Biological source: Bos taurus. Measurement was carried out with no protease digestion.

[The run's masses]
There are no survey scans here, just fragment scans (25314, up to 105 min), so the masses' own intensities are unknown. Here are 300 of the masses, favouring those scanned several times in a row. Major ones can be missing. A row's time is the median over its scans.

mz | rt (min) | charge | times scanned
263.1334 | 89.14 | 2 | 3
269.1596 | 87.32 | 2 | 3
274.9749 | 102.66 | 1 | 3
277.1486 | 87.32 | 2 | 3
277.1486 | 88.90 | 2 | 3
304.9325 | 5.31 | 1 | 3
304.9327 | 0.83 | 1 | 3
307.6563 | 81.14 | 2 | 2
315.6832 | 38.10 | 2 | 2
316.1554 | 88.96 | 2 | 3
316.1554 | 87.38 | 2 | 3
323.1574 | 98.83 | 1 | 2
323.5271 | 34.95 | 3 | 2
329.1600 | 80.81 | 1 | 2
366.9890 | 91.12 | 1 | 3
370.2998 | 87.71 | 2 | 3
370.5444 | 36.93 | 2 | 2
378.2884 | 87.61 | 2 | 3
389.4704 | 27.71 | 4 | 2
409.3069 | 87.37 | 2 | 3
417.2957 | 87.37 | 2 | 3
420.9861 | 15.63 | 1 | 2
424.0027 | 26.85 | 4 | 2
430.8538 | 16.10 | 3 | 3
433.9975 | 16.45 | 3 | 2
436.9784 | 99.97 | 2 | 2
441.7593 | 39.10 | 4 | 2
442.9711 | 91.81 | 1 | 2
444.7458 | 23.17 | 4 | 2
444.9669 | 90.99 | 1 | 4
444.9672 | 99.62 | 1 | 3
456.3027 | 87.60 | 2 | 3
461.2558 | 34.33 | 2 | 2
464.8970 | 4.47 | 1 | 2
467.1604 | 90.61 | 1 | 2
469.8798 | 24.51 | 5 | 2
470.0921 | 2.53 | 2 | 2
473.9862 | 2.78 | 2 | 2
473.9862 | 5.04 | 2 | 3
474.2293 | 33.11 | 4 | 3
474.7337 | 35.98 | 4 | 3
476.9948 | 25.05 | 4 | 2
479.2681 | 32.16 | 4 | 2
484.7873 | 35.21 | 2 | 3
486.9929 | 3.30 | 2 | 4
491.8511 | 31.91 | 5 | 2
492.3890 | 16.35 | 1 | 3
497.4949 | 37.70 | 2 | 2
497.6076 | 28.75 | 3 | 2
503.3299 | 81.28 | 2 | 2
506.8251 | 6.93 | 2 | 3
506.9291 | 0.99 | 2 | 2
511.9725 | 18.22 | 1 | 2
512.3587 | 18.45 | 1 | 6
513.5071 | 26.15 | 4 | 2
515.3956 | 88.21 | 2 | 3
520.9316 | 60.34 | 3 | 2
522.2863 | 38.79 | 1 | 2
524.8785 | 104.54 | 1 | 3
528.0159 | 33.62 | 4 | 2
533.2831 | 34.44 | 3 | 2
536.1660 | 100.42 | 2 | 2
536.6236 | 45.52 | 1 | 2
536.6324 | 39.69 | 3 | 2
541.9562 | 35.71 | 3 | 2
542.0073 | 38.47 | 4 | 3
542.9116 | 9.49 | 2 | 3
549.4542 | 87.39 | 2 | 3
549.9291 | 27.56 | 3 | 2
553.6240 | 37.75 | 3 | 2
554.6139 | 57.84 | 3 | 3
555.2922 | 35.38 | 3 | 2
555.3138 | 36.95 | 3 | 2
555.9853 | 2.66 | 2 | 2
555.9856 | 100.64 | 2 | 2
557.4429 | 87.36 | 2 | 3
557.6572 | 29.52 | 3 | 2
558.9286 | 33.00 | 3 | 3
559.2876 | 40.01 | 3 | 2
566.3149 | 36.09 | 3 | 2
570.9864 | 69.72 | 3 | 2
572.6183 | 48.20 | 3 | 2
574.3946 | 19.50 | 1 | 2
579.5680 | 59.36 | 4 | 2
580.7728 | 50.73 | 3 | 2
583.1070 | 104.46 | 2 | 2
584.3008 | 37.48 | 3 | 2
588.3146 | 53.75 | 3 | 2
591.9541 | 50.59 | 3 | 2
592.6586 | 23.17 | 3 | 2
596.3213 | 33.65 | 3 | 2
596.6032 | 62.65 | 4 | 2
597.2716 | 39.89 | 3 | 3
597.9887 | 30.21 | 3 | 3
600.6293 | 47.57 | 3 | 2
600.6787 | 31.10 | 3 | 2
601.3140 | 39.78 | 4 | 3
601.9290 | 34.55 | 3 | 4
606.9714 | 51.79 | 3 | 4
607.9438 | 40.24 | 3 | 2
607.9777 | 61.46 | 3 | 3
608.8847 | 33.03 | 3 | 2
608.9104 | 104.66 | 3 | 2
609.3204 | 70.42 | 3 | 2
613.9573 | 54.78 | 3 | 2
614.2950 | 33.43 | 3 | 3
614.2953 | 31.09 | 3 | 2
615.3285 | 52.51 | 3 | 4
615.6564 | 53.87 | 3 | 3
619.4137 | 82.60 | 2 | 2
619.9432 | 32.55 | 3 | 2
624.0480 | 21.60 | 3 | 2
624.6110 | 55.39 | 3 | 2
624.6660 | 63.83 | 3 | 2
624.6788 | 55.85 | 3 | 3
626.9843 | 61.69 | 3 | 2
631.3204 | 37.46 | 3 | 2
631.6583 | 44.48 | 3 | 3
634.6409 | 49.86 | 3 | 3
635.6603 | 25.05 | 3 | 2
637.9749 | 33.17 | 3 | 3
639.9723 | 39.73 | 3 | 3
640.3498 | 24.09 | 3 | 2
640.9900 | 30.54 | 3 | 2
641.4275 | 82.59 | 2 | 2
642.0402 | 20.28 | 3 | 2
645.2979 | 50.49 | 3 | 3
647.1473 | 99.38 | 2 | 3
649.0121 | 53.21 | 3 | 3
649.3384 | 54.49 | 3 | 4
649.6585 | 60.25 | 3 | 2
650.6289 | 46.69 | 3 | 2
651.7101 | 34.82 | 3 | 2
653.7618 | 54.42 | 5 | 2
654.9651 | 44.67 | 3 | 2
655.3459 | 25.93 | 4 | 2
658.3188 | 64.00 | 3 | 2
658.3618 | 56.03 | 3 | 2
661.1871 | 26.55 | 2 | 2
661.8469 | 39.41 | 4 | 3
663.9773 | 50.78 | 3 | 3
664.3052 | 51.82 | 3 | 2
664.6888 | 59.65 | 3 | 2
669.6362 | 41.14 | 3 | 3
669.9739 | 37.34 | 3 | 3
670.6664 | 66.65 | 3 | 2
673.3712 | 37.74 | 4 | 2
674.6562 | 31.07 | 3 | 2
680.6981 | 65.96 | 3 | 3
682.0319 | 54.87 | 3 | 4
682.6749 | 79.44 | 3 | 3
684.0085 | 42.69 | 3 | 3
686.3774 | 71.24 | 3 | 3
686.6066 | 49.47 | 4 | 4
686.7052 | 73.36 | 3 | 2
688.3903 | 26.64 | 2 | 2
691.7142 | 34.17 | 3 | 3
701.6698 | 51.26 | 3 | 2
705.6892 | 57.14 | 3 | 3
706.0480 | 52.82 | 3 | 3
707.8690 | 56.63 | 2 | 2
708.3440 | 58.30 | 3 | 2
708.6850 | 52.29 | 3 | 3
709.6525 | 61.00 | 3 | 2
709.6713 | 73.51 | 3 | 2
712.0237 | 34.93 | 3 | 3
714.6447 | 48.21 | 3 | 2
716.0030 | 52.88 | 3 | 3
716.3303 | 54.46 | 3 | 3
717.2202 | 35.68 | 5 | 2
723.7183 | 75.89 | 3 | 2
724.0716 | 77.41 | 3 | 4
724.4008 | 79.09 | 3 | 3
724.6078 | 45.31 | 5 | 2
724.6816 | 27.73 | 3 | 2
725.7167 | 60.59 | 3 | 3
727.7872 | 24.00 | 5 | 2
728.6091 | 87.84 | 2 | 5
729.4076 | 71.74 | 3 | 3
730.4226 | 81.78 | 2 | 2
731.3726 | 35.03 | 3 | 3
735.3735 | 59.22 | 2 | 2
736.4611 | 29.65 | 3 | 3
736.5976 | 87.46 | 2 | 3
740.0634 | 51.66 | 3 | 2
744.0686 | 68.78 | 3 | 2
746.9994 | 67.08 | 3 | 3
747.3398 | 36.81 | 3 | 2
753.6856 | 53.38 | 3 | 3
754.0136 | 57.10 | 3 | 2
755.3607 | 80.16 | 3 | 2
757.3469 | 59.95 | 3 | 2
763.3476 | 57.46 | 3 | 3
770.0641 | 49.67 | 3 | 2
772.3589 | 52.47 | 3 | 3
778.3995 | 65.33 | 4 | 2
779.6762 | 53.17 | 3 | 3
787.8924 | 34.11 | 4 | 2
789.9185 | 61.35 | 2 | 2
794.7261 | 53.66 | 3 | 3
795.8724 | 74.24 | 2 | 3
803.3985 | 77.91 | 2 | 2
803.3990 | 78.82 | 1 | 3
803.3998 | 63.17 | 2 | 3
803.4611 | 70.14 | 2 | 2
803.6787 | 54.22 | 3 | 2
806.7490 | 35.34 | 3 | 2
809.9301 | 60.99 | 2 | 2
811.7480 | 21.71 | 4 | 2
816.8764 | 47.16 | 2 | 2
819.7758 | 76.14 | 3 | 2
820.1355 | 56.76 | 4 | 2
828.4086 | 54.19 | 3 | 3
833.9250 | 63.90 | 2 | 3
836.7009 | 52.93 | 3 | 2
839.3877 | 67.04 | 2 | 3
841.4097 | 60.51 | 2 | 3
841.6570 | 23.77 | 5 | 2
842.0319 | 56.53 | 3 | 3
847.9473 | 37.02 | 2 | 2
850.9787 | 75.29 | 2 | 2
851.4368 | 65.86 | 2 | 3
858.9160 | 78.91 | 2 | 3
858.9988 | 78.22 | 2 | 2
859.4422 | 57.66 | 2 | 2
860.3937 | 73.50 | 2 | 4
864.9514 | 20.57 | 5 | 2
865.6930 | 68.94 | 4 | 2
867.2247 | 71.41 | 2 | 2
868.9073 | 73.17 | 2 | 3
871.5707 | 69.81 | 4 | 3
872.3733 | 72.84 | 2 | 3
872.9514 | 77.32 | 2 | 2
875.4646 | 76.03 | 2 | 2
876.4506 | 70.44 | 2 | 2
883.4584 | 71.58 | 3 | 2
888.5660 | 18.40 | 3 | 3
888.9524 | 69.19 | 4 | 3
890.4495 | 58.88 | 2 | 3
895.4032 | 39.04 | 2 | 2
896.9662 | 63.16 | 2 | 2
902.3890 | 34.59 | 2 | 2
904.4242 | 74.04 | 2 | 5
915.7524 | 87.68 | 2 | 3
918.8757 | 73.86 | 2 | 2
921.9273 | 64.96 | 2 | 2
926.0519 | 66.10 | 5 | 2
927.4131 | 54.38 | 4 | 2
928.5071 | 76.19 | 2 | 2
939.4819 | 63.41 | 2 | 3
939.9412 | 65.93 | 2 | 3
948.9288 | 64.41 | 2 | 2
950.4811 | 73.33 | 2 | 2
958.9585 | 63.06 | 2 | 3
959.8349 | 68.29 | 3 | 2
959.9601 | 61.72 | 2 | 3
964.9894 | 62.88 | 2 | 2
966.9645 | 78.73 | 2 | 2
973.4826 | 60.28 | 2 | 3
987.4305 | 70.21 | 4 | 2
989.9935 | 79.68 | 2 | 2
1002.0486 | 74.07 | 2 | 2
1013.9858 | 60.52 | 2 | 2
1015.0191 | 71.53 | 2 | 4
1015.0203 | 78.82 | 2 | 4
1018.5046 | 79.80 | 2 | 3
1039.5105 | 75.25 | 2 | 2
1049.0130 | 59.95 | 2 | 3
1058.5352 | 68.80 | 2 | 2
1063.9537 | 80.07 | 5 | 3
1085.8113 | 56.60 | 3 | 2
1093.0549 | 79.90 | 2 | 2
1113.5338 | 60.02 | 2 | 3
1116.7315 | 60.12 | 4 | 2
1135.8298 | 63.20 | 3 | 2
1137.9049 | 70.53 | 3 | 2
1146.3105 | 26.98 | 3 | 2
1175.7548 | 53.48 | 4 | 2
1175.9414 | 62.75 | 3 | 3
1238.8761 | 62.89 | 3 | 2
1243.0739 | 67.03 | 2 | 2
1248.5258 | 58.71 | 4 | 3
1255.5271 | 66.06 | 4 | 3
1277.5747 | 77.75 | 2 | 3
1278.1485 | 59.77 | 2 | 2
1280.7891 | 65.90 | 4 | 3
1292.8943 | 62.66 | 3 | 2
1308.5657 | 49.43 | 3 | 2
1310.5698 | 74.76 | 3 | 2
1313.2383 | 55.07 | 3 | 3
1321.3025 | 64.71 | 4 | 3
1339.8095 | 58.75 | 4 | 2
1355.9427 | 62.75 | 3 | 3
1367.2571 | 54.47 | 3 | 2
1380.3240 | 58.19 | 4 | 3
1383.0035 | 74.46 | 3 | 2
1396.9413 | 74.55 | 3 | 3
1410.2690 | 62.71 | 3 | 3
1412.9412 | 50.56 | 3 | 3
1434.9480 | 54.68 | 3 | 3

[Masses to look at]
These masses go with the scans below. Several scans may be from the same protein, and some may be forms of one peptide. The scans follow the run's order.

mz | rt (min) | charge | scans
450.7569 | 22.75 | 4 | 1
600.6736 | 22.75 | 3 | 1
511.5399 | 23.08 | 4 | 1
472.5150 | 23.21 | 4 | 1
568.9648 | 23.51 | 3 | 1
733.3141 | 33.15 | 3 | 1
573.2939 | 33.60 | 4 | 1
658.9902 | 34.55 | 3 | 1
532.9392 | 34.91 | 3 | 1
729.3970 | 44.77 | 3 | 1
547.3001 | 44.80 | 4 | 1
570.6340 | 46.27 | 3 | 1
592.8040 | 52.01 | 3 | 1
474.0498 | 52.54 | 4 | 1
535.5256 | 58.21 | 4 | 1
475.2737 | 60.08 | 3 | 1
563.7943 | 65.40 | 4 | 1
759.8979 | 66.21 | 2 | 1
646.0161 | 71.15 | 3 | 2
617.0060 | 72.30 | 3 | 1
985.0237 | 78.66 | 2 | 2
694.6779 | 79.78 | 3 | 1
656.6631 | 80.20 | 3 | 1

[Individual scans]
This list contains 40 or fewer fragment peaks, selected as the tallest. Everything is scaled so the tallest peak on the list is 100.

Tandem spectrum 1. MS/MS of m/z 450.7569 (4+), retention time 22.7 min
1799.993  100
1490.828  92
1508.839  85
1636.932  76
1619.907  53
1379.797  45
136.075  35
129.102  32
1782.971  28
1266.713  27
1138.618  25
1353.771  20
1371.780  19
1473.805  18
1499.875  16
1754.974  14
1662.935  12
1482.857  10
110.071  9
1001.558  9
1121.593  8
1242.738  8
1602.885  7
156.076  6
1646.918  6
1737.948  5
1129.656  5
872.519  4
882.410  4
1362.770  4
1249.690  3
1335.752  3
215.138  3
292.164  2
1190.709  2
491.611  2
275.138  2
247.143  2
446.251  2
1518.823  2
Best match: YKELKHERLRKYH
Estimated probability: 0.99
Next best: none found
Protein: ATP synthase F(0) complex subunit f, mitochondrial (ATP5MF, Q28851)
Identified fragments:
1799.993  100 (p)
1490.828  92 (y11-H2O)
1508.839  85 (y11)
1636.932  76 (y12)
1619.907  53 (y12-NH3)
1379.797  45 (y10)
136.075  35 (immonium Y)
129.102  32 (unassigned)
1782.971  28 (unassigned)
1266.713  27 (y9)
1138.618  25 (y8)
1353.771  20 (b10)
1371.780  19 (unassigned)
1473.805  18 (unassigned)
1499.875  16 (unassigned)
1754.974  14 (unassigned)
1662.935  12 (unassigned)
1482.857  10 (unassigned)
110.071  9 (immonium H)
1001.558  9 (y7)
1121.593  8 (y8-NH3)
1242.738  8 (unassigned)
1602.885  7 (unassigned)
156.076  6 (y1)
1646.918  6 (unassigned)
1737.948  5 (unassigned)
1129.656  5 (unassigned)
872.519  4 (y6)
882.410  4 (unassigned)
1362.770  4 (y10-NH3)
1249.690  3 (y9-NH3)
1335.752  3 (b10-H2O)
215.138  3 (unassigned)
292.164  2 (b2)
1190.709  2 (unassigned)
491.611  2 (unassigned)
275.138  2 (b2-NH3)
247.143  2 (unassigned)
446.251  2 (p-H2O++++)
1518.823  2 (unassigned)

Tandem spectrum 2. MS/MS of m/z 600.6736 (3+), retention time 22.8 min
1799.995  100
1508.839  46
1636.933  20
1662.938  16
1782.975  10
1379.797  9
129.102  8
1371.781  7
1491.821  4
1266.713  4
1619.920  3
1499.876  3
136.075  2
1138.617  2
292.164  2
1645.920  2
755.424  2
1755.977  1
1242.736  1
The same neutral mass as scan 1, in a different charge state and at about the same time. The peaks in common include scan 1's b2, y8, y9, y10, y11 and y12.
Best match: YKELKHERLRKYH
Estimated probability: 0.90
Next best: none found
Protein: ATP synthase F(0) complex subunit f, mitochondrial (ATP5MF, Q28851)
Identified fragments:
1799.995  100 (p)
1508.839  46 (y11)
1636.933  20 (y12)
1662.938  16 (unassigned)
1782.975  10 (unassigned)
1379.797  9 (y10)
129.102  8 (unassigned)
1371.781  7 (unassigned)
1491.821  4 (y11-NH3)
1266.713  4 (y9)
1619.920  3 (y12-NH3)
1499.876  3 (unassigned)
136.075  2 (immonium Y)
1138.617  2 (y8)
292.164  2 (b2)
1645.920  2 (unassigned)
755.424  2 (unassigned)
1755.977  1 (unassigned)
1242.736  1 (unassigned)

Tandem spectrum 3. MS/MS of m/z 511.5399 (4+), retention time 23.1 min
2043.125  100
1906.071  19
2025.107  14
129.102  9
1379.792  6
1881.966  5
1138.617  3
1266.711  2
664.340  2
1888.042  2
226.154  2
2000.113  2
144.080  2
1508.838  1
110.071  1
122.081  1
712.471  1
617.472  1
Against scan 2, the neutral mass is about 243.13 Da heavier. Shared peaks include scan 2's y8, y9, y10 and y11.
Best match: RSYKELKHERLRKYH
Estimated probability: 0.90
Next best: none found
Protein: ATP synthase F(0) complex subunit f, mitochondrial (ATP5MF, Q28851)
Identified fragments:
2043.125  100 (p)
1906.071  19 (unassigned)
2025.107  14 (unassigned)
129.102  9 (unassigned)
1379.792  6 (y10)
1881.966  5 (unassigned)
1138.617  3 (y8)
1266.711  2 (y9)
664.340  2 (b5)
1888.042  2 (b14)
226.154  2 (unassigned)
2000.113  2 (unassigned)
144.080  2 (unassigned)
1508.838  1 (y11)
110.071  1 (immonium H)
122.081  1 (unassigned)
712.471  1 (unassigned)
617.472  1 (unassigned)

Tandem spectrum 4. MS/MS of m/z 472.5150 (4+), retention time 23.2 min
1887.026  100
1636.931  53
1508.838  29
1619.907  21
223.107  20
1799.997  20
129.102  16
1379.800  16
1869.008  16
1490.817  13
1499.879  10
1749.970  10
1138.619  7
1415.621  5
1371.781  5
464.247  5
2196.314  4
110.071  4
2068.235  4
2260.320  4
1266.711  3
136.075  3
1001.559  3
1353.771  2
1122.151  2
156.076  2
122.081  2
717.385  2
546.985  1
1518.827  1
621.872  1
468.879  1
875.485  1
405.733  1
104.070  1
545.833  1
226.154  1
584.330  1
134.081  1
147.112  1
Compared with scan 2, this peptide measures about 87.03 Da heavier. Recurring here: that scan's y8, y9, y10, y11 and y12.
Best match: SYKELKHERLRKYH
Estimated probability: 0.99
Next best: none found
Protein: ATP synthase F(0) complex subunit f, mitochondrial (ATP5MF, Q28851)
Identified fragments:
1887.026  100 (p)
1636.931  53 (y12)
1508.838  29 (y11)
1619.907  21 (y12-NH3)
223.107  20 (a2)
1799.997  20 (y13)
129.102  16 (unassigned)
1379.800  16 (y10)
1869.008  16 (unassigned)
1490.817  13 (y11-H2O)
1499.879  10 (unassigned)
1749.970  10 (unassigned)
1138.619  7 (y8)
1415.621  5 (unassigned)
1371.781  5 (unassigned)
464.247  5 (unassigned)
2196.314  4 (unassigned)
110.071  4 (immonium H)
2068.235  4 (unassigned)
2260.320  4 (unassigned)
1266.711  3 (y9)
136.075  3 (immonium Y)
1001.559  3 (y7)
1353.771  2 (unassigned)
1122.151  2 (unassigned)
156.076  2 (y1)
122.081  2 (unassigned)
717.385  2 (unassigned)
546.985  1 (unassigned)
1518.827  1 (unassigned)
621.872  1 (unassigned)
468.879  1 (unassigned)
875.485  1 (unassigned)
405.733  1 (unassigned)
104.070  1 (unassigned)
545.833  1 (unassigned)
226.154  1 (unassigned)
584.330  1 (unassigned)
134.081  1 (unassigned)
147.112  1 (unassigned)

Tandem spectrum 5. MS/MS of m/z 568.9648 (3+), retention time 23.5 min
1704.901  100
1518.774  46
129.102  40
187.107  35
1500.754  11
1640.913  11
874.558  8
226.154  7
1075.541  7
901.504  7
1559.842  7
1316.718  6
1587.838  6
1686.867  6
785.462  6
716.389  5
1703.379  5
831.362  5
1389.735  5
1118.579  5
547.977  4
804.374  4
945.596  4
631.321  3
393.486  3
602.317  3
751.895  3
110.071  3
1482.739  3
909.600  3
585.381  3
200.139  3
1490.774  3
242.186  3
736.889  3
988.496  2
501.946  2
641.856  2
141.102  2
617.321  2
Best match: SDLKSASDGKVKNTSPA
Estimated probability: 0.90
Next best: none found
Protein: E3 SUMO-protein ligase RanBP2 (RANBP2, P48820)
Identified fragments:
1704.901  100 (unassigned)
1518.774  46 (b15)
129.102  40 (unassigned)
187.107  35 (y2)
1500.754  11 (b15-H2O)
1640.913  11 (unassigned)
874.558  8 (unassigned)
226.154  7 (unassigned)
1075.541  7 (unassigned)
901.504  7 (y9)
1559.842  7 (unassigned)
1316.718  6 (unassigned)
1587.838  6 (unassigned)
1686.867  6 (unassigned)
785.462  6 (unassigned)
716.389  5 (y7)
1703.379  5 (unassigned)
831.362  5 (unassigned)
1389.735  5 (y14)
1118.579  5 (unassigned)
547.977  4 (unassigned)
804.374  4 (b8)
945.596  4 (unassigned)
631.321  3 (y13++)
393.486  3 (unassigned)
602.317  3 (b6)
751.895  3 (unassigned)
110.071  3 (unassigned)
1482.739  3 (unassigned)
909.600  3 (unassigned)
585.381  3 (unassigned)
200.139  3 (unassigned)
1490.774  3 (a15)
242.186  3 (unassigned)
736.889  3 (unassigned)
988.496  2 (unassigned)
501.946  2 (unassigned)
641.856  2 (unassigned)
141.102  2 (unassigned)
617.321  2 (y6)

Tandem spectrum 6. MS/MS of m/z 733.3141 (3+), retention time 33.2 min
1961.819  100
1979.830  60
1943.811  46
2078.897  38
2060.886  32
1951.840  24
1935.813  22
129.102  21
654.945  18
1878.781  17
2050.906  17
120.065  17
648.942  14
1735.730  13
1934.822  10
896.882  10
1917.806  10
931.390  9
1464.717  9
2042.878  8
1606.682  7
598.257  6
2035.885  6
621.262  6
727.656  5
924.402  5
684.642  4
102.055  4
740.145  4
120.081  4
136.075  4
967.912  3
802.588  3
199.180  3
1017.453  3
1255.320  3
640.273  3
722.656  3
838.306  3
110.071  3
Best match: no confident match

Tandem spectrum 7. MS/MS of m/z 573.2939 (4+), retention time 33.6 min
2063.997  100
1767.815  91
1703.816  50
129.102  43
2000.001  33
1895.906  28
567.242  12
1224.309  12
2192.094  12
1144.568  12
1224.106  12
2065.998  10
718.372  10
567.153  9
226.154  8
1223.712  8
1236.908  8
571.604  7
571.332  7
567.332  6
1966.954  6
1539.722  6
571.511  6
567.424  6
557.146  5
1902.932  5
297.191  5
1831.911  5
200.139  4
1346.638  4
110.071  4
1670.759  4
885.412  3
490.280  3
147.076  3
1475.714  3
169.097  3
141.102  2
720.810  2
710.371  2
Best match: unassigned

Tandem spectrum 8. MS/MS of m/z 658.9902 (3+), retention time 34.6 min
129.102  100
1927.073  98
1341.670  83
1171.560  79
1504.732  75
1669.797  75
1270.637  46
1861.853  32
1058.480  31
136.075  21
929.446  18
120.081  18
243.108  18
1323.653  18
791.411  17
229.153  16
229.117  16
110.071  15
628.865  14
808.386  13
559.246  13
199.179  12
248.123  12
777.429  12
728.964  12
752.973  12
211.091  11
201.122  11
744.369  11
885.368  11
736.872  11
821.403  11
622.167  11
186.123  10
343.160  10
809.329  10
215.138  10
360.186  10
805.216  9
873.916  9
Best match: LDNQYAVLENQKSSHTQ
Estimated probability: 0.99
Next best: none found
Protein: CDV3 homolog (CDV3, E1BEM3)
Identified fragments:
129.102  100 (unassigned)
1927.073  98 (unassigned)
1341.670  83 (y12)
1171.560  79 (y10)
1504.732  75 (y13)
1669.797  75 (unassigned)
1270.637  46 (y11)
1861.853  32 (y16)
1058.480  31 (y9)
136.075  21 (immonium Y)
929.446  18 (y8)
120.081  18 (unassigned)
243.108  18 (NQ internal)
1323.653  18 (y12-H2O)
791.411  17 (unassigned)
229.153  16 (unassigned)
229.117  16 (b2)
110.071  15 (immonium H)
628.865  14 (unassigned)
808.386  13 (y14-NH3++)
559.246  13 (y5)
199.179  12 (unassigned)
248.123  12 (y2)
777.429  12 (unassigned)
728.964  12 (unassigned)
752.973  12 (unassigned)
211.091  11 (unassigned)
201.122  11 (a2)
744.369  11 (y13-NH3++)
885.368  11 (unassigned)
736.872  11 (unassigned)
821.403  11 (unassigned)
622.167  11 (unassigned)
186.123  10 (unassigned)
343.160  10 (b3)
809.329  10 (unassigned)
215.138  10 (unassigned)
360.186  10 (unassigned)
805.216  9 (unassigned)
873.916  9 (y15++)

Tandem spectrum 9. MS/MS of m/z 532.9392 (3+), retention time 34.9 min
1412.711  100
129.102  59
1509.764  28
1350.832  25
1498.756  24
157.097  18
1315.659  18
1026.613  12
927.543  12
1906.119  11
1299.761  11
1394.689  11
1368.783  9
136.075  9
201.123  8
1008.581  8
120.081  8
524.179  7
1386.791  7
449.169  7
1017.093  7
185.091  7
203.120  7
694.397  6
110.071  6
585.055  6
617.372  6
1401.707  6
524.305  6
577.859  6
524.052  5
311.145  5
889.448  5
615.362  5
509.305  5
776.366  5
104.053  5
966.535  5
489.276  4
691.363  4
Best match: SPPGEYSYVKSIRN
Estimated probability: 0.90
Next best: none found
Protein: Choline/ethanolamine transporter FLVCR1 (FLVCR1, E1B7A6)
Identified fragments:
1412.711  100 (y12)
129.102  59 (unassigned)
1509.764  28 (y13)
1350.832  25 (unassigned)
1498.756  24 (unassigned)
157.097  18 (a2)
1315.659  18 (y11)
1026.613  12 (unassigned)
927.543  12 (unassigned)
1906.119  11 (unassigned)
1299.761  11 (unassigned)
1394.689  11 (y12-H2O)
1368.783  9 (unassigned)
136.075  9 (immonium Y)
201.123  8 (SI internal)
1008.581  8 (unassigned)
120.081  8 (unassigned)
524.179  7 (unassigned)
1386.791  7 (unassigned)
449.169  7 (unassigned)
1017.093  7 (unassigned)
185.091  7 (b2)
203.120  7 (unassigned)
694.397  6 (unassigned)
110.071  6 (unassigned)
585.055  6 (unassigned)
617.372  6 (y5)
1401.707  6 (unassigned)
524.305  6 (unassigned)
577.859  6 (unassigned)
524.052  5 (unassigned)
311.145  5 (unassigned)
889.448  5 (unassigned)
615.362  5 (unassigned)
509.305  5 (unassigned)
776.366  5 (unassigned)
104.053  5 (unassigned)
966.535  5 (y8)
489.276  4 (y4)
691.363  4 (unassigned)

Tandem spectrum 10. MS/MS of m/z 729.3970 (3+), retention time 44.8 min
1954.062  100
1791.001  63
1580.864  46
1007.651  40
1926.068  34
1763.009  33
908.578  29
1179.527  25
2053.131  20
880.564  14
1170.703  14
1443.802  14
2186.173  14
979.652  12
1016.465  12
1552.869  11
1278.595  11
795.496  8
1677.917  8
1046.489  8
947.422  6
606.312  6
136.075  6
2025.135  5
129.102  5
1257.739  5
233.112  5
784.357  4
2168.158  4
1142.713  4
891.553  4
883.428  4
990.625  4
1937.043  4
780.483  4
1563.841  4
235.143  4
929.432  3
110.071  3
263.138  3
Best match: KPRKVWIVYSADHPLYVD
Estimated probability: 0.99
Next best: none found
Protein: Interleukin 17 receptor A (IL17RA, A0A3Q1NNN8)
Identified fragments:
1954.062  100 (b16)
1791.001  63 (b15)
1580.864  46 (b13)
1007.651  40 (b8)
1926.068  34 (a16)
1763.009  33 (a15)
908.578  29 (b7)
1179.527  25 (y10)
2053.131  20 (b17)
880.564  14 (unassigned)
1170.703  14 (b9)
1443.802  14 (b12)
2186.173  14 (p)
979.652  12 (a8)
1016.465  12 (y9)
1552.869  11 (a13)
1278.595  11 (y11)
795.496  8 (b6)
1677.917  8 (b14)
1046.489  8 (unassigned)
947.422  6 (unassigned)
606.312  6 (y5)
136.075  6 (immonium Y)
2025.135  5 (a17)
129.102  5 (unassigned)
1257.739  5 (b10)
233.112  5 (y2)
784.357  4 (unassigned)
2168.158  4 (unassigned)
1142.713  4 (a9)
891.553  4 (b7-NH3)
883.428  4 (unassigned)
990.625  4 (b8-NH3)
1937.043  4 (b16-NH3)
780.483  4 (PRKVWI internal)
1563.841  4 (b13-NH3)
235.143  4 (VY-CO internal)
929.432  3 (y8)
110.071  3 (immonium H)
263.138  3 (VY internal)

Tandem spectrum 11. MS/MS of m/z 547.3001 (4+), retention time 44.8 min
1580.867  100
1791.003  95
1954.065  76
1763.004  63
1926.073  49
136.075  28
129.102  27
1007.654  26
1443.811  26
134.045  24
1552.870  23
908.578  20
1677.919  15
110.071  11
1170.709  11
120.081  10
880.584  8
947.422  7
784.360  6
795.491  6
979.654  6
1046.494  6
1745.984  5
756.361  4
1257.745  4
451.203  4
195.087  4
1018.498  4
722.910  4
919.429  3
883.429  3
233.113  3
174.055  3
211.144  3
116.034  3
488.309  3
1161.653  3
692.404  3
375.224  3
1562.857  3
Same neutral mass as scan 10, at another charge and at about the same time. The peaks in common include scan 10's b9, b10, b12, b13, b14, b15, b16 and y2.
Best match: KPRKVWIVYSADHPLYVD
Estimated probability: 0.99
Next best: none found
Protein: Interleukin 17 receptor A (IL17RA, A0A3Q1NNN8)
Identified fragments:
1580.867  100 (b13)
1791.003  95 (b15)
1954.065  76 (b16)
1763.004  63 (a15)
1926.073  49 (a16)
136.075  28 (immonium Y)
129.102  27 (unassigned)
1007.654  26 (b8)
1443.811  26 (b12)
134.045  24 (y1)
1552.870  23 (a13)
908.578  20 (b7)
1677.919  15 (b14)
110.071  11 (immonium H)
1170.709  11 (b9)
120.081  10 (unassigned)
880.584  8 (a7)
947.422  7 (unassigned)
784.360  6 (unassigned)
795.491  6 (b6)
979.654  6 (a8)
1046.494  6 (unassigned)
1745.984  5 (unassigned)
756.361  4 (unassigned)
1257.745  4 (b10)
451.203  4 (unassigned)
195.087  4 (unassigned)
1018.498  4 (unassigned)
722.910  4 (unassigned)
919.429  3 (unassigned)
883.429  3 (unassigned)
233.113  3 (y2)
174.055  3 (unassigned)
211.144  3 (PL internal)
116.034  3 (y1-H2O)
488.309  3 (unassigned)
1161.653  3 (unassigned)
692.404  3 (unassigned)
375.224  3 (unassigned)
1562.857  3 (b13-H2O)

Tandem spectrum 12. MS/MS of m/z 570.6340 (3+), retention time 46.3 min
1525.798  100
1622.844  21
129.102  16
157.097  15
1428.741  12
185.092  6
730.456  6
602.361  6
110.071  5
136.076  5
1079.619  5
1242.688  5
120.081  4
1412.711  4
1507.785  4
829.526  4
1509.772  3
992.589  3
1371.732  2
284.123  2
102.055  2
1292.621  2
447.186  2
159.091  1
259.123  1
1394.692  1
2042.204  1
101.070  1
Relative to scan 9, the neutral mass is about 113.08 Da heavier. Recurring here: that scan's b2. Shifted by that mass: that scan's y4 to 602.361 (y5 here), y5 to 730.456 (y6 here), y8 to 1079.619 (y9 here), y11 to 1428.741 (y12 here), y12 to 1525.798 (y13 here).
Best match: SPPGEYSYVKSIRNL
Estimated probability: 0.99
Next best: none found
Protein: Choline/ethanolamine transporter FLVCR1 (FLVCR1, E1B7A6)
Identified fragments:
1525.798  100 (y13)
1622.844  21 (y14)
129.102  16 (unassigned)
157.097  15 (a2)
1428.741  12 (y12)
185.092  6 (b2)
730.456  6 (y6)
602.361  6 (y5)
110.071  5 (unassigned)
136.076  5 (immonium Y)
1079.619  5 (y9)
1242.688  5 (y10)
120.081  4 (unassigned)
1412.711  4 (unassigned)
1507.785  4 (y13-H2O)
829.526  4 (y7)
1509.772  3 (unassigned)
992.589  3 (y8)
1371.732  2 (y11)
284.123  2 (PGE internal)
102.055  2 (immonium E)
1292.621  2 (unassigned)
447.186  2 (PGEY internal)
159.091  1 (unassigned)
259.123  1 (unassigned)
1394.692  1 (unassigned)
2042.204  1 (unassigned)
101.070  1 (unassigned)

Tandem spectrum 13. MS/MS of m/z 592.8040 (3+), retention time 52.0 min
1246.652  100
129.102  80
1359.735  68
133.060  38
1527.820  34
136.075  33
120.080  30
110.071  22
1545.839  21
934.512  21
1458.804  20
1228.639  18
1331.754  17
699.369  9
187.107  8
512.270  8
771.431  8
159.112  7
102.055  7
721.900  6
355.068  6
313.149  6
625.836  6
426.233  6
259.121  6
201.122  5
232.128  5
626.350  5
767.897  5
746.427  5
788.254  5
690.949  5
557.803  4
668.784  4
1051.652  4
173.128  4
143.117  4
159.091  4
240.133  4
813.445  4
Best match: unknown
Seems to contain ions of: KRPFYIEPTNIVSVN/3 at m/z 592.99, with 133.060 (y1), 232.128 (y2), 934.512 (b7), 1246.652 (b10), 1359.735 (b11), 1458.804 (b12), 1545.839 (b13)

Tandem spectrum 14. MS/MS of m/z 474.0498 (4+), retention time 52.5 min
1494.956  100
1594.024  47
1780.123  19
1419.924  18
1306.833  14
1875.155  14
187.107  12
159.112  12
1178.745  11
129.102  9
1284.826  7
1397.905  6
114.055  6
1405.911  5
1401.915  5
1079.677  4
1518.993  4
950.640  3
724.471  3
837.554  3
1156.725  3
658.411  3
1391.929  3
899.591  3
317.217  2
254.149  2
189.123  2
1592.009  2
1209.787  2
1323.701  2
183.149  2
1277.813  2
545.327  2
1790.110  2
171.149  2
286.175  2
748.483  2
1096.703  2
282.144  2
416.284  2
Best match: (ac)-ASVVPLKEKKLLEVKLG
Estimated probability: 0.99
Next best: none found
Protein: ATP synthase F(0) complex subunit f, mitochondrial (ATP5MF, Q28851)
Identified fragments:
1494.956  100 (y13)
1594.024  47 (y14)
1780.123  19 (y16)
1419.924  18 (unassigned)
1306.833  14 (unassigned)
1875.155  14 (unassigned)
187.107  12 (SV internal)
159.112  12 (y3++)
1178.745  11 (unassigned)
129.102  9 (unassigned)
1284.826  7 (y11)
1397.905  6 (y12)
114.055  6 (b1)
1405.911  5 (unassigned)
1401.915  5 (unassigned)
1079.677  4 (unassigned)
1518.993  4 (unassigned)
950.640  3 (unassigned)
724.471  3 (PLKEKK internal)
837.554  3 (unassigned)
1156.725  3 (y10)
658.411  3 (y6)
1391.929  3 (unassigned)
899.591  3 (y8)
317.217  2 (y3)
254.149  2 (unassigned)
189.123  2 (y2)
1592.009  2 (unassigned)
1209.787  2 (unassigned)
1323.701  2 (unassigned)
183.149  2 (unassigned)
1277.813  2 (unassigned)
545.327  2 (y5)
1790.110  2 (unassigned)
171.149  2 (unassigned)
286.175  2 (SVV internal)
748.483  2 (unassigned)
1096.703  2 (unassigned)
282.144  2 (b3-H2O)
416.284  2 (y4)

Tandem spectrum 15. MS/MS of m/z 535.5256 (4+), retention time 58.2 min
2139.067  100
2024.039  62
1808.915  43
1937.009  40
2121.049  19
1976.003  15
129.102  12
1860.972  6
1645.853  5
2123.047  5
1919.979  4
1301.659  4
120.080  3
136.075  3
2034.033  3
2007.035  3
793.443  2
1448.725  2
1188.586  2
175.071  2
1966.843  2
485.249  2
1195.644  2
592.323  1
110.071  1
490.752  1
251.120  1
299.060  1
Best match: DSKGRFFIDRDGFLFRY
Estimated probability: 0.45
Next best: DSKGRFFLDRDGFLFRY [0.45]
The I/L forms fit the peaks equally well.
Protein: Potassium channel tetramerization domain containing 16 (KCTD16, A0AAA9TRD1)
Identified fragments (best match):
2139.067  100 (p)
2024.039  62 (y16)
1808.915  43 (y14)
1937.009  40 (y15)
2121.049  19 (unassigned)
1976.003  15 (unassigned)
129.102  12 (unassigned)
1860.972  6 (unassigned)
1645.853  5 (unassigned)
2123.047  5 (unassigned)
1919.979  4 (y15-NH3)
1301.659  4 (y10)
120.080  3 (immonium F)
136.075  3 (immonium Y)
2034.033  3 (unassigned)
2007.035  3 (unassigned)
793.443  2 (unassigned)
1448.725  2 (y11)
1188.586  2 (unassigned)
175.071  2 (a2)
1966.843  2 (unassigned)
485.249  2 (y3)
1195.644  2 (unassigned)
592.323  1 (unassigned)
110.071  1 (unassigned)
490.752  1 (unassigned)
251.120  1 (unassigned)
299.060  1 (unassigned)

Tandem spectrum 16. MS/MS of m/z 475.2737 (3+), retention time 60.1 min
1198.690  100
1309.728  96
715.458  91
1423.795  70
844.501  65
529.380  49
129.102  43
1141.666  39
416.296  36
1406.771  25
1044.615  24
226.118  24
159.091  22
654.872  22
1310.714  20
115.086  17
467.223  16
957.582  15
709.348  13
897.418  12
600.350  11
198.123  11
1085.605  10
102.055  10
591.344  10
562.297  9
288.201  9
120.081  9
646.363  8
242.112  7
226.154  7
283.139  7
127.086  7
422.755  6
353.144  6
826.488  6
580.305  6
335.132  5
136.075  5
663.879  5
Best match: PQGPSLEWLKRL
Estimated probability: 0.99
Next best: none found
Protein: NADH dehydrogenase [ubiquinone] 1 alpha subcomplex subunit 3 (NDUFA3, Q02371)
Identified fragments:
1198.690  100 (y10)
1309.728  96 (y11-NH3)
715.458  91 (y5)
1423.795  70 (p)
844.501  65 (y6)
529.380  49 (y4)
129.102  43 (unassigned)
1141.666  39 (y9)
416.296  36 (y3)
1406.771  25 (unassigned)
1044.615  24 (y8)
226.118  24 (b2)
159.091  22 (immonium W)
654.872  22 (y11-H2O++)
1310.714  20 (unassigned)
115.086  17 (unassigned)
467.223  16 (b5)
957.582  15 (y7)
709.348  13 (b7)
897.418  12 (unassigned)
600.350  11 (unassigned)
198.123  11 (a2)
1085.605  10 (unassigned)
102.055  10 (immonium E)
591.344  10 (unassigned)
562.297  9 (b6-H2O)
288.201  9 (y2)
120.081  9 (unassigned)
646.363  8 (unassigned)
242.112  7 (GPS internal)
226.154  7 (unassigned)
283.139  7 (b3)
127.086  7 (unassigned)
422.755  6 (y6++)
353.144  6 (unassigned)
826.488  6 (y6-H2O)
580.305  6 (b6)
335.132  5 (unassigned)
136.075  5 (unassigned)
663.879  5 (y11++)

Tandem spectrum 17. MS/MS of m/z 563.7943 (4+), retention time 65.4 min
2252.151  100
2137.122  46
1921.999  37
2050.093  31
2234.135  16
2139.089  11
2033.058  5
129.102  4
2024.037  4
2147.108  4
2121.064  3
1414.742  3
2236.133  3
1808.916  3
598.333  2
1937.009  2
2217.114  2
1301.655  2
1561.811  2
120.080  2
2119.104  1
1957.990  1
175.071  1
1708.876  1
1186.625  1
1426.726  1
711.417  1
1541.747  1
Best match: DSKGRFFIDRDGFLFRYI
Estimated probability: 0.50
Next best: DSKGRFFLDRDGFLFRYI [0.50]
The I/L forms fit the peaks equally well.
Protein: Potassium channel tetramerization domain containing 16 (KCTD16, A0AAA9TRD1)
Identified fragments (best match):
2252.151  100 (p)
2137.122  46 (y17)
1921.999  37 (y15)
2050.093  31 (y16)
2234.135  16 (unassigned)
2139.089  11 (unassigned)
2033.058  5 (y16-NH3)
129.102  4 (unassigned)
2024.037  4 (unassigned)
2147.108  4 (unassigned)
2121.064  3 (b17)
1414.742  3 (y11)
2236.133  3 (unassigned)
1808.916  3 (unassigned)
598.333  2 (y4)
1937.009  2 (unassigned)
2217.114  2 (unassigned)
1301.655  2 (y10)
1561.811  2 (y12)
120.080  2 (immonium F)
2119.104  1 (y17-H2O)
1957.990  1 (b16)
175.071  1 (a2)
1708.876  1 (y13)
1186.625  1 (y9)
1426.726  1 (unassigned)
711.417  1 (y5)
1541.747  1 (b13)

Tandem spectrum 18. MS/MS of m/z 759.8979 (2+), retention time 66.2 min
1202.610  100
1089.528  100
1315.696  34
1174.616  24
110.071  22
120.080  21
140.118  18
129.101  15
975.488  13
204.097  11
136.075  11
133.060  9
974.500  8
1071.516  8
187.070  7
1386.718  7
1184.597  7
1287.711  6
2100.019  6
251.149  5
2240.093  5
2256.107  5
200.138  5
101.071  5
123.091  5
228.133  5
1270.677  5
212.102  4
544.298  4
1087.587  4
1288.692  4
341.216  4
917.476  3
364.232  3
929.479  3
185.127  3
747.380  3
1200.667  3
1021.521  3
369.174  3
Best match: DPTSFRASINLLAN
Estimated probability: 0.90
Next best: none found
Protein: Adenine phosphoribosyltransferase (APRT, Q56JW4)
Identified fragments:
1202.610  100 (b11)
1089.528  100 (b10)
1315.696  34 (b12)
1174.616  24 (a11)
110.071  22 (unassigned)
120.080  21 (immonium F)
140.118  18 (unassigned)
129.101  15 (unassigned)
975.488  13 (b9)
204.097  11 (y2)
136.075  11 (unassigned)
133.060  9 (y1)
974.500  8 (unassigned)
1071.516  8 (b10-H2O)
187.070  7 (y2-NH3)
1386.718  7 (unassigned)
1184.597  7 (b11-H2O)
1287.711  6 (unassigned)
2100.019  6 (unassigned)
251.149  5 (unassigned)
2240.093  5 (unassigned)
2256.107  5 (unassigned)
200.138  5 (IN-CO internal)
101.071  5 (unassigned)
123.091  5 (unassigned)
228.133  5 (IN internal)
1270.677  5 (unassigned)
212.102  4 (unassigned)
544.298  4 (unassigned)
1087.587  4 (unassigned)
1288.692  4 (y12-H2O)
341.216  4 (INL internal)
917.476  3 (unassigned)
364.232  3 (unassigned)
929.479  3 (unassigned)
185.127  3 (LA internal)
747.380  3 (unassigned)
1200.667  3 (unassigned)
1021.521  3 (unassigned)
369.174  3 (unassigned)

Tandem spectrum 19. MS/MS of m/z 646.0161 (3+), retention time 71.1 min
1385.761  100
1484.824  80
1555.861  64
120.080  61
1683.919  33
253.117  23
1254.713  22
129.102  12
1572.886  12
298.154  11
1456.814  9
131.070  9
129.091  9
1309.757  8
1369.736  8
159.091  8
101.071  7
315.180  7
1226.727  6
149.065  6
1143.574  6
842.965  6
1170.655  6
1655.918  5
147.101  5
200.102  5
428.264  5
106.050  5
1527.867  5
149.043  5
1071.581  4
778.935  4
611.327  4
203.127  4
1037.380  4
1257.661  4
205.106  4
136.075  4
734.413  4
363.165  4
Best match: WKLLTIDRDLMVAQFS
Estimated probability: 0.98
Next best: none found
Protein: Acylamino-acid-releasing enzyme (APEH, P80227)
Identified fragments:
1385.761  100 (b11)
1484.824  80 (b12)
1555.861  64 (b13)
120.080  61 (immonium F)
1683.919  33 (b14)
253.117  23 (y2)
1254.713  22 (b10)
129.102  12 (unassigned)
1572.886  12 (unassigned)
298.154  11 (b2-NH3)
1456.814  9 (unassigned)
131.070  9 (unassigned)
129.091  9 (unassigned)
1309.757  8 (unassigned)
1369.736  8 (unassigned)
159.091  8 (immonium W)
101.071  7 (immonium Q)
315.180  7 (b2)
1226.727  6 (a10)
149.065  6 (unassigned)
1143.574  6 (unassigned)
842.965  6 (unassigned)
1170.655  6 (unassigned)
1655.918  5 (a14)
147.101  5 (unassigned)
200.102  5 (AQ internal)
428.264  5 (b3)
106.050  5 (y1)
1527.867  5 (a13)
149.043  5 (unassigned)
1071.581  4 (unassigned)
778.935  4 (unassigned)
611.327  4 (unassigned)
203.127  4 (unassigned)
1037.380  4 (unassigned)
1257.661  4 (unassigned)
205.106  4 (unassigned)
136.075  4 (unassigned)
734.413  4 (unassigned)
363.165  4 (y3-H2O)

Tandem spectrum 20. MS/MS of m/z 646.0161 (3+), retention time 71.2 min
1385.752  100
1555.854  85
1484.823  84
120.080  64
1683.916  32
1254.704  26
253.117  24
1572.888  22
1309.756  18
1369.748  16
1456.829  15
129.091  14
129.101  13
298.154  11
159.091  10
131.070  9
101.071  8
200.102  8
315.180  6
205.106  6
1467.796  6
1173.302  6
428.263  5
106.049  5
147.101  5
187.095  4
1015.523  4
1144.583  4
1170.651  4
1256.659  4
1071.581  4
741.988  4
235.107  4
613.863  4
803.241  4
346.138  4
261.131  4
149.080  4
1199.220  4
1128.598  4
Same precursor as scan 19 and at about the same time. Shared peaks include that scan's b3, b10, b11, b12, b13, b14, y1 and y2.
Best match: WKLLTIDRDLMVAQFS
Estimated probability: 0.99
Next best: none found
Protein: Acylamino-acid-releasing enzyme (APEH, P80227)
Identified fragments:
1385.752  100 (b11)
1555.854  85 (b13)
1484.823  84 (b12)
120.080  64 (immonium F)
1683.916  32 (b14)
1254.704  26 (b10)
253.117  24 (y2)
1572.888  22 (unassigned)
1309.756  18 (unassigned)
1369.748  16 (unassigned)
1456.829  15 (a12)
129.091  14 (unassigned)
129.101  13 (unassigned)
298.154  11 (b2-NH3)
159.091  10 (immonium W)
131.070  9 (unassigned)
101.071  8 (immonium Q)
200.102  8 (AQ internal)
315.180  6 (b2)
205.106  6 (unassigned)
1467.796  6 (b12-NH3)
1173.302  6 (unassigned)
428.263  5 (b3)
106.049  5 (y1)
147.101  5 (unassigned)
187.095  4 (unassigned)
1015.523  4 (unassigned)
1144.583  4 (unassigned)
1170.651  4 (unassigned)
1256.659  4 (unassigned)
1071.581  4 (unassigned)
741.988  4 (unassigned)
235.107  4 (y2-H2O)
613.863  4 (unassigned)
803.241  4 (unassigned)
346.138  4 (unassigned)
261.131  4 (unassigned)
149.080  4 (unassigned)
1199.220  4 (unassigned)
1128.598  4 (unassigned)

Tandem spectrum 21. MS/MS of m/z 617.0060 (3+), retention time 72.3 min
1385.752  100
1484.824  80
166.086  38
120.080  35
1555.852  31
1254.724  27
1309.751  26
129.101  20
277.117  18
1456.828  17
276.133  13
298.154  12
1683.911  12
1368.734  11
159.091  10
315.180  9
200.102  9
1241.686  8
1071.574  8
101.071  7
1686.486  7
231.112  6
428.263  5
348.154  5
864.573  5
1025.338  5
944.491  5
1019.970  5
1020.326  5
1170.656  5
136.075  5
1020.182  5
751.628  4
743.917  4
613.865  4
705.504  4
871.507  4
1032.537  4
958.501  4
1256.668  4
Against scan 19, this peptide measures about 87.03 Da lighter. Recurring here: that scan's b2, b3, b10, b11, b12, b13 and b14. Moved by the same mass: that scan's y2 to 166.086 (y1 here).
Best match: WKLLTIDRDLMVAQF
Estimated probability: 0.98
Next best: none found
Protein: Acylamino-acid-releasing enzyme (APEH, P80227)
Identified fragments:
1385.752  100 (b11)
1484.824  80 (b12)
166.086  38 (y1)
120.080  35 (immonium F)
1555.852  31 (b13)
1254.724  27 (b10)
1309.751  26 (unassigned)
129.101  20 (unassigned)
277.117  18 (y2-NH3)
1456.828  17 (a12)
276.133  13 (y2-H2O)
298.154  12 (b2-NH3)
1683.911  12 (b14)
1368.734  11 (b11-NH3)
159.091  10 (immonium W)
315.180  9 (b2)
200.102  9 (AQ internal)
1241.686  8 (unassigned)
1071.574  8 (unassigned)
101.071  7 (immonium Q)
1686.486  7 (unassigned)
231.112  6 (unassigned)
428.263  5 (b3)
348.154  5 (y3-NH3)
864.573  5 (unassigned)
1025.338  5 (unassigned)
944.491  5 (unassigned)
1019.970  5 (unassigned)
1020.326  5 (unassigned)
1170.656  5 (unassigned)
136.075  5 (unassigned)
1020.182  5 (unassigned)
751.628  4 (unassigned)
743.917  4 (unassigned)
613.865  4 (unassigned)
705.504  4 (unassigned)
871.507  4 (unassigned)
1032.537  4 (unassigned)
958.501  4 (unassigned)
1256.668  4 (unassigned)

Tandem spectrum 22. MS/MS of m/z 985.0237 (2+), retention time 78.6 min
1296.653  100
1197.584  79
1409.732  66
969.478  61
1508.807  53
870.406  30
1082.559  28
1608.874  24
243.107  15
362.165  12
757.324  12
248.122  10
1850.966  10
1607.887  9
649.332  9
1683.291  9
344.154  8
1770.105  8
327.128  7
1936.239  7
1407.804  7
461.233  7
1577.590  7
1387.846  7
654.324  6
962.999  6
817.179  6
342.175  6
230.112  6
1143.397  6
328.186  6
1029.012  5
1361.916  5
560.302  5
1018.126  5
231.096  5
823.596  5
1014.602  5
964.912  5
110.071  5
Best match: HVNQYDIVLDVLVVNQT
Estimated probability: 0.99
Next best: none found
Protein: Coatomer subunit beta (COPB1, A0JN39)
Identified fragments:
1296.653  100 (b11)
1197.584  79 (b10)
1409.732  66 (b12)
969.478  61 (b8)
1508.807  53 (b13)
870.406  30 (b7)
1082.559  28 (b9)
1608.874  24 (unassigned)
243.107  15 (NQ internal)
362.165  12 (y3)
757.324  12 (b6)
248.122  10 (y2)
1850.966  10 (unassigned)
1607.887  9 (unassigned)
649.332  9 (unassigned)
1683.291  9 (unassigned)
344.154  8 (y3-H2O)
1770.105  8 (unassigned)
327.128  7 (unassigned)
1936.239  7 (unassigned)
1407.804  7 (unassigned)
461.233  7 (y4)
1577.590  7 (unassigned)
1387.846  7 (unassigned)
654.324  6 (unassigned)
962.999  6 (unassigned)
817.179  6 (unassigned)
342.175  6 (VNQ internal)
230.112  6 (y2-H2O)
1143.397  6 (unassigned)
328.186  6 (DIV internal)
1029.012  5 (unassigned)
1361.916  5 (unassigned)
560.302  5 (y5)
1018.126  5 (unassigned)
231.096  5 (y2-NH3)
823.596  5 (unassigned)
1014.602  5 (unassigned)
964.912  5 (unassigned)
110.071  5 (immonium H)

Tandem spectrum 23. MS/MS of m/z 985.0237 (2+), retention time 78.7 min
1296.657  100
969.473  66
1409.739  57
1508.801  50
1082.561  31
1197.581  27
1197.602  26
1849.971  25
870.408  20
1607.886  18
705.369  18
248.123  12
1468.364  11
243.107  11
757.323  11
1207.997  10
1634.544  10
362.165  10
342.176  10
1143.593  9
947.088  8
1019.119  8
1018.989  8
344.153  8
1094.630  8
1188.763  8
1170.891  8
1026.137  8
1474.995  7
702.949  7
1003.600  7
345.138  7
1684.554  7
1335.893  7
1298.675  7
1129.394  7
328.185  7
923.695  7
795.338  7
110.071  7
Same precursor as scan 22 and at about the same time. Recurring here: that scan's b8, b9, b10, b11, b12, b13, y2 and y3.
Best match: HVNQYDIVLDVLVVNQT
Estimated probability: 0.99
Next best: none found
Protein: Coatomer subunit beta (COPB1, A0JN39)
Identified fragments:
1296.657  100 (b11)
969.473  66 (b8)
1409.739  57 (b12)
1508.801  50 (b13)
1082.561  31 (b9)
1197.581  27 (b10)
1197.602  26 (unassigned)
1849.971  25 (b16)
870.408  20 (b7)
1607.886  18 (b14)
705.369  18 (b12++)
248.123  12 (y2)
1468.364  11 (unassigned)
243.107  11 (NQ internal)
757.323  11 (b6)
1207.997  10 (unassigned)
1634.544  10 (unassigned)
362.165  10 (y3)
342.176  10 (VNQ internal)
1143.593  9 (unassigned)
947.088  8 (unassigned)
1019.119  8 (unassigned)
1018.989  8 (unassigned)
344.153  8 (y3-H2O)
1094.630  8 (unassigned)
1188.763  8 (unassigned)
1170.891  8 (unassigned)
1026.137  8 (unassigned)
1474.995  7 (unassigned)
702.949  7 (unassigned)
1003.600  7 (unassigned)
345.138  7 (y3-NH3)
1684.554  7 (unassigned)
1335.893  7 (unassigned)
1298.675  7 (unassigned)
1129.394  7 (unassigned)
328.185  7 (DIV internal)
923.695  7 (unassigned)
795.338  7 (unassigned)
110.071  7 (immonium H)

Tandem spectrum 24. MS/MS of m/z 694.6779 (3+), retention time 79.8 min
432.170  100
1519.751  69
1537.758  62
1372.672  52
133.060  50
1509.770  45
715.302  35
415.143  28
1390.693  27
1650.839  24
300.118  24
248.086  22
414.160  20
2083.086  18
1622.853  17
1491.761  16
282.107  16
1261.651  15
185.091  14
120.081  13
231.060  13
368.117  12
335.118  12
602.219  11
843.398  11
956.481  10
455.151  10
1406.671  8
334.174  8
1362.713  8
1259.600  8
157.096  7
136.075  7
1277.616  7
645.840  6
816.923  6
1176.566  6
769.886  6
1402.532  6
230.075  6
Best match: DDHSFLKIGYLTFLPSDN
Estimated probability: 0.99
Next best: none found
Protein: MHC class II DQA2 (BoLA-DQA2, Q30264)
Identified fragments:
432.170  100 (y4)
1519.751  69 (b13-H2O)
1537.758  62 (b13)
1372.672  52 (b12-H2O)
133.060  50 (y1)
1509.770  45 (a13)
715.302  35 (b6)
415.143  28 (y4-NH3)
1390.693  27 (b12)
1650.839  24 (b14)
300.118  24 (PSD internal)
248.086  22 (y2)
414.160  20 (y4-H2O)
2083.086  18 (unassigned)
1622.853  17 (a14)
1491.761  16 (unassigned)
282.107  16 (PSD-H2O internal)
1261.651  15 (unassigned)
185.091  14 (PS internal)
120.081  13 (immonium F)
231.060  13 (b2)
368.117  12 (b3)
335.118  12 (y3)
602.219  11 (b5)
843.398  11 (b7)
956.481  10 (b8)
455.151  10 (b4)
1406.671  8 (unassigned)
334.174  8 (IGY internal)
1362.713  8 (unassigned)
1259.600  8 (unassigned)
157.096  7 (PS-CO internal)
136.075  7 (immonium Y)
1277.616  7 (unassigned)
645.840  6 (unassigned)
816.923  6 (b14-H2O++)
1176.566  6 (b10)
769.886  6 (unassigned)
1402.532  6 (unassigned)
230.075  6 (y2-H2O)

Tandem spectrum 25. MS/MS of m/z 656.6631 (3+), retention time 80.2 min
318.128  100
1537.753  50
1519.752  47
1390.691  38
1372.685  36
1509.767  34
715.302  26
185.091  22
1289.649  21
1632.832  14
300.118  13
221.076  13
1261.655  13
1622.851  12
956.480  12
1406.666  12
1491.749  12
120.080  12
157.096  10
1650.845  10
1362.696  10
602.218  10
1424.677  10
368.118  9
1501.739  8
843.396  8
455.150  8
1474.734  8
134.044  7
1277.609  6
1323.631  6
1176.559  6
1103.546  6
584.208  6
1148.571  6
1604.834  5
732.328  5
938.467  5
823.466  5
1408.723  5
Against scan 24, the neutral mass is about 114.04 Da lighter. The peaks in common include scan 24's b5, b6, b7, b8, b10, b12, b13 and b14. Moved by the same mass: scan 24's y2 to 134.044 (y1 here), y3 to 221.076 (y2 here), y4 to 318.128 (y3 here).
Best match: DDHSFLKIGYLTFLPSD
Estimated probability: 0.99
Next best: none found
Protein: MHC class II DQA2 (BoLA-DQA2, Q30264)
Identified fragments:
318.128  100 (y3)
1537.753  50 (b13)
1519.752  47 (b13-H2O)
1390.691  38 (b12)
1372.685  36 (b12-H2O)
1509.767  34 (a13)
715.302  26 (b6)
185.091  22 (PS internal)
1289.649  21 (b11)
1632.832  14 (b14-H2O)
300.118  13 (y3-H2O)
221.076  13 (y2)
1261.655  13 (a11)
1622.851  12 (a14)
956.480  12 (b8)
1406.666  12 (unassigned)
1491.749  12 (unassigned)
120.080  12 (immonium F)
157.096  10 (PS-CO internal)
1650.845  10 (b14)
1362.696  10 (a12)
602.218  10 (b5)
1424.677  10 (unassigned)
368.118  9 (b3)
1501.739  8 (unassigned)
843.396  8 (b7)
455.150  8 (b4)
1474.734  8 (unassigned)
134.044  7 (y1)
1277.609  6 (unassigned)
1323.631  6 (unassigned)
1176.559  6 (b10)
1103.546  6 (unassigned)
584.208  6 (b5-H2O)
1148.571  6 (a10)
1604.834  5 (unassigned)
732.328  5 (unassigned)
938.467  5 (b8-H2O)
823.466  5 (unassigned)
1408.723  5 (unassigned)

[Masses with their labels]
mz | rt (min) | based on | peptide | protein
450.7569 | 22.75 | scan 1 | YKELKHERLRKYH | ATP5MF
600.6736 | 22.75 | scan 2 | YKELKHERLRKYH | ATP5MF
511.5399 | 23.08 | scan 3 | RSYKELKHERLRKYH | ATP5MF
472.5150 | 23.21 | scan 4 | SYKELKHERLRKYH | ATP5MF
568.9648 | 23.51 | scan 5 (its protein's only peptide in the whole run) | SDLKSASDGKVKNTSPA | RANBP2 (rests on one peptide)
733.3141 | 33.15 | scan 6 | unknown | -
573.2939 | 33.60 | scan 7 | unknown | -
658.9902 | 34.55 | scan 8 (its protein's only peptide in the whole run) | LDNQYAVLENQKSSHTQ | CDV3 (rests on one peptide)
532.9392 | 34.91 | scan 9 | SPPGEYSYVKSIRN | FLVCR1
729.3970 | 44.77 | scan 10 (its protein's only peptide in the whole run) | KPRKVWIVYSADHPLYVD | IL17RA (rests on one peptide)
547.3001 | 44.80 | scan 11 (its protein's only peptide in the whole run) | KPRKVWIVYSADHPLYVD | IL17RA (rests on one peptide)
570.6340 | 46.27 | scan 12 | SPPGEYSYVKSIRNL | FLVCR1
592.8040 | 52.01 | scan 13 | unknown | -
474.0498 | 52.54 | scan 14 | (ac)-ASVVPLKEKKLLEVKLG | ATP5MF
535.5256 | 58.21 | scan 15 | DSKGRFFIDRDGFLFRY (I or L uncertain) | KCTD16
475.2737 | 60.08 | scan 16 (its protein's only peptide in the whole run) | PQGPSLEWLKRL | NDUFA3 (rests on one peptide)
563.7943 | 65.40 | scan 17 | DSKGRFFIDRDGFLFRYI (I or L uncertain) | KCTD16
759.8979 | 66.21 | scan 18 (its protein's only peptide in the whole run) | DPTSFRASINLLAN | APRT (rests on one peptide)
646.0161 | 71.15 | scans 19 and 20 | WKLLTIDRDLMVAQFS | APEH
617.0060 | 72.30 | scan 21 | WKLLTIDRDLMVAQF | APEH
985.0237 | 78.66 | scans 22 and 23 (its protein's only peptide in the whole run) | HVNQYDIVLDVLVVNQT | COPB1 (rests on one peptide)
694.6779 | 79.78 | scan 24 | DDHSFLKIGYLTFLPSDN | BoLA-DQA2
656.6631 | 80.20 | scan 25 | DDHSFLKIGYLTFLPSD | BoLA-DQA2

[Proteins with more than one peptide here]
- Scans 1, 2, 3, 4 and 14: 4 peptides of ATP synthase F(0) complex subunit f, mitochondrial (ATP5MF, Q28851). These scans cover residues 2-18 and 74-88 of its 88 residues.
- Scans 9 and 12: 2 peptides of Choline/ethanolamine transporter FLVCR1 (FLVCR1, E1B7A6). These scans cover residues 315-329 of its 556 residues.
- Scans 15 and 17: 2 peptides of Potassium channel tetramerization domain containing 16 (KCTD16, A0AAA9TRD1). These scans cover residues 68-85 of its 453 residues.
- Scans 19, 20 and 21: 2 peptides of Acylamino-acid-releasing enzyme (APEH, P80227). These scans cover residues 408-423 of its 730 residues.
- Scans 24 and 25: 2 peptides of MHC class II DQA2 (BoLA-DQA2, Q30264). These scans cover residues 168-185 of its 269 residues.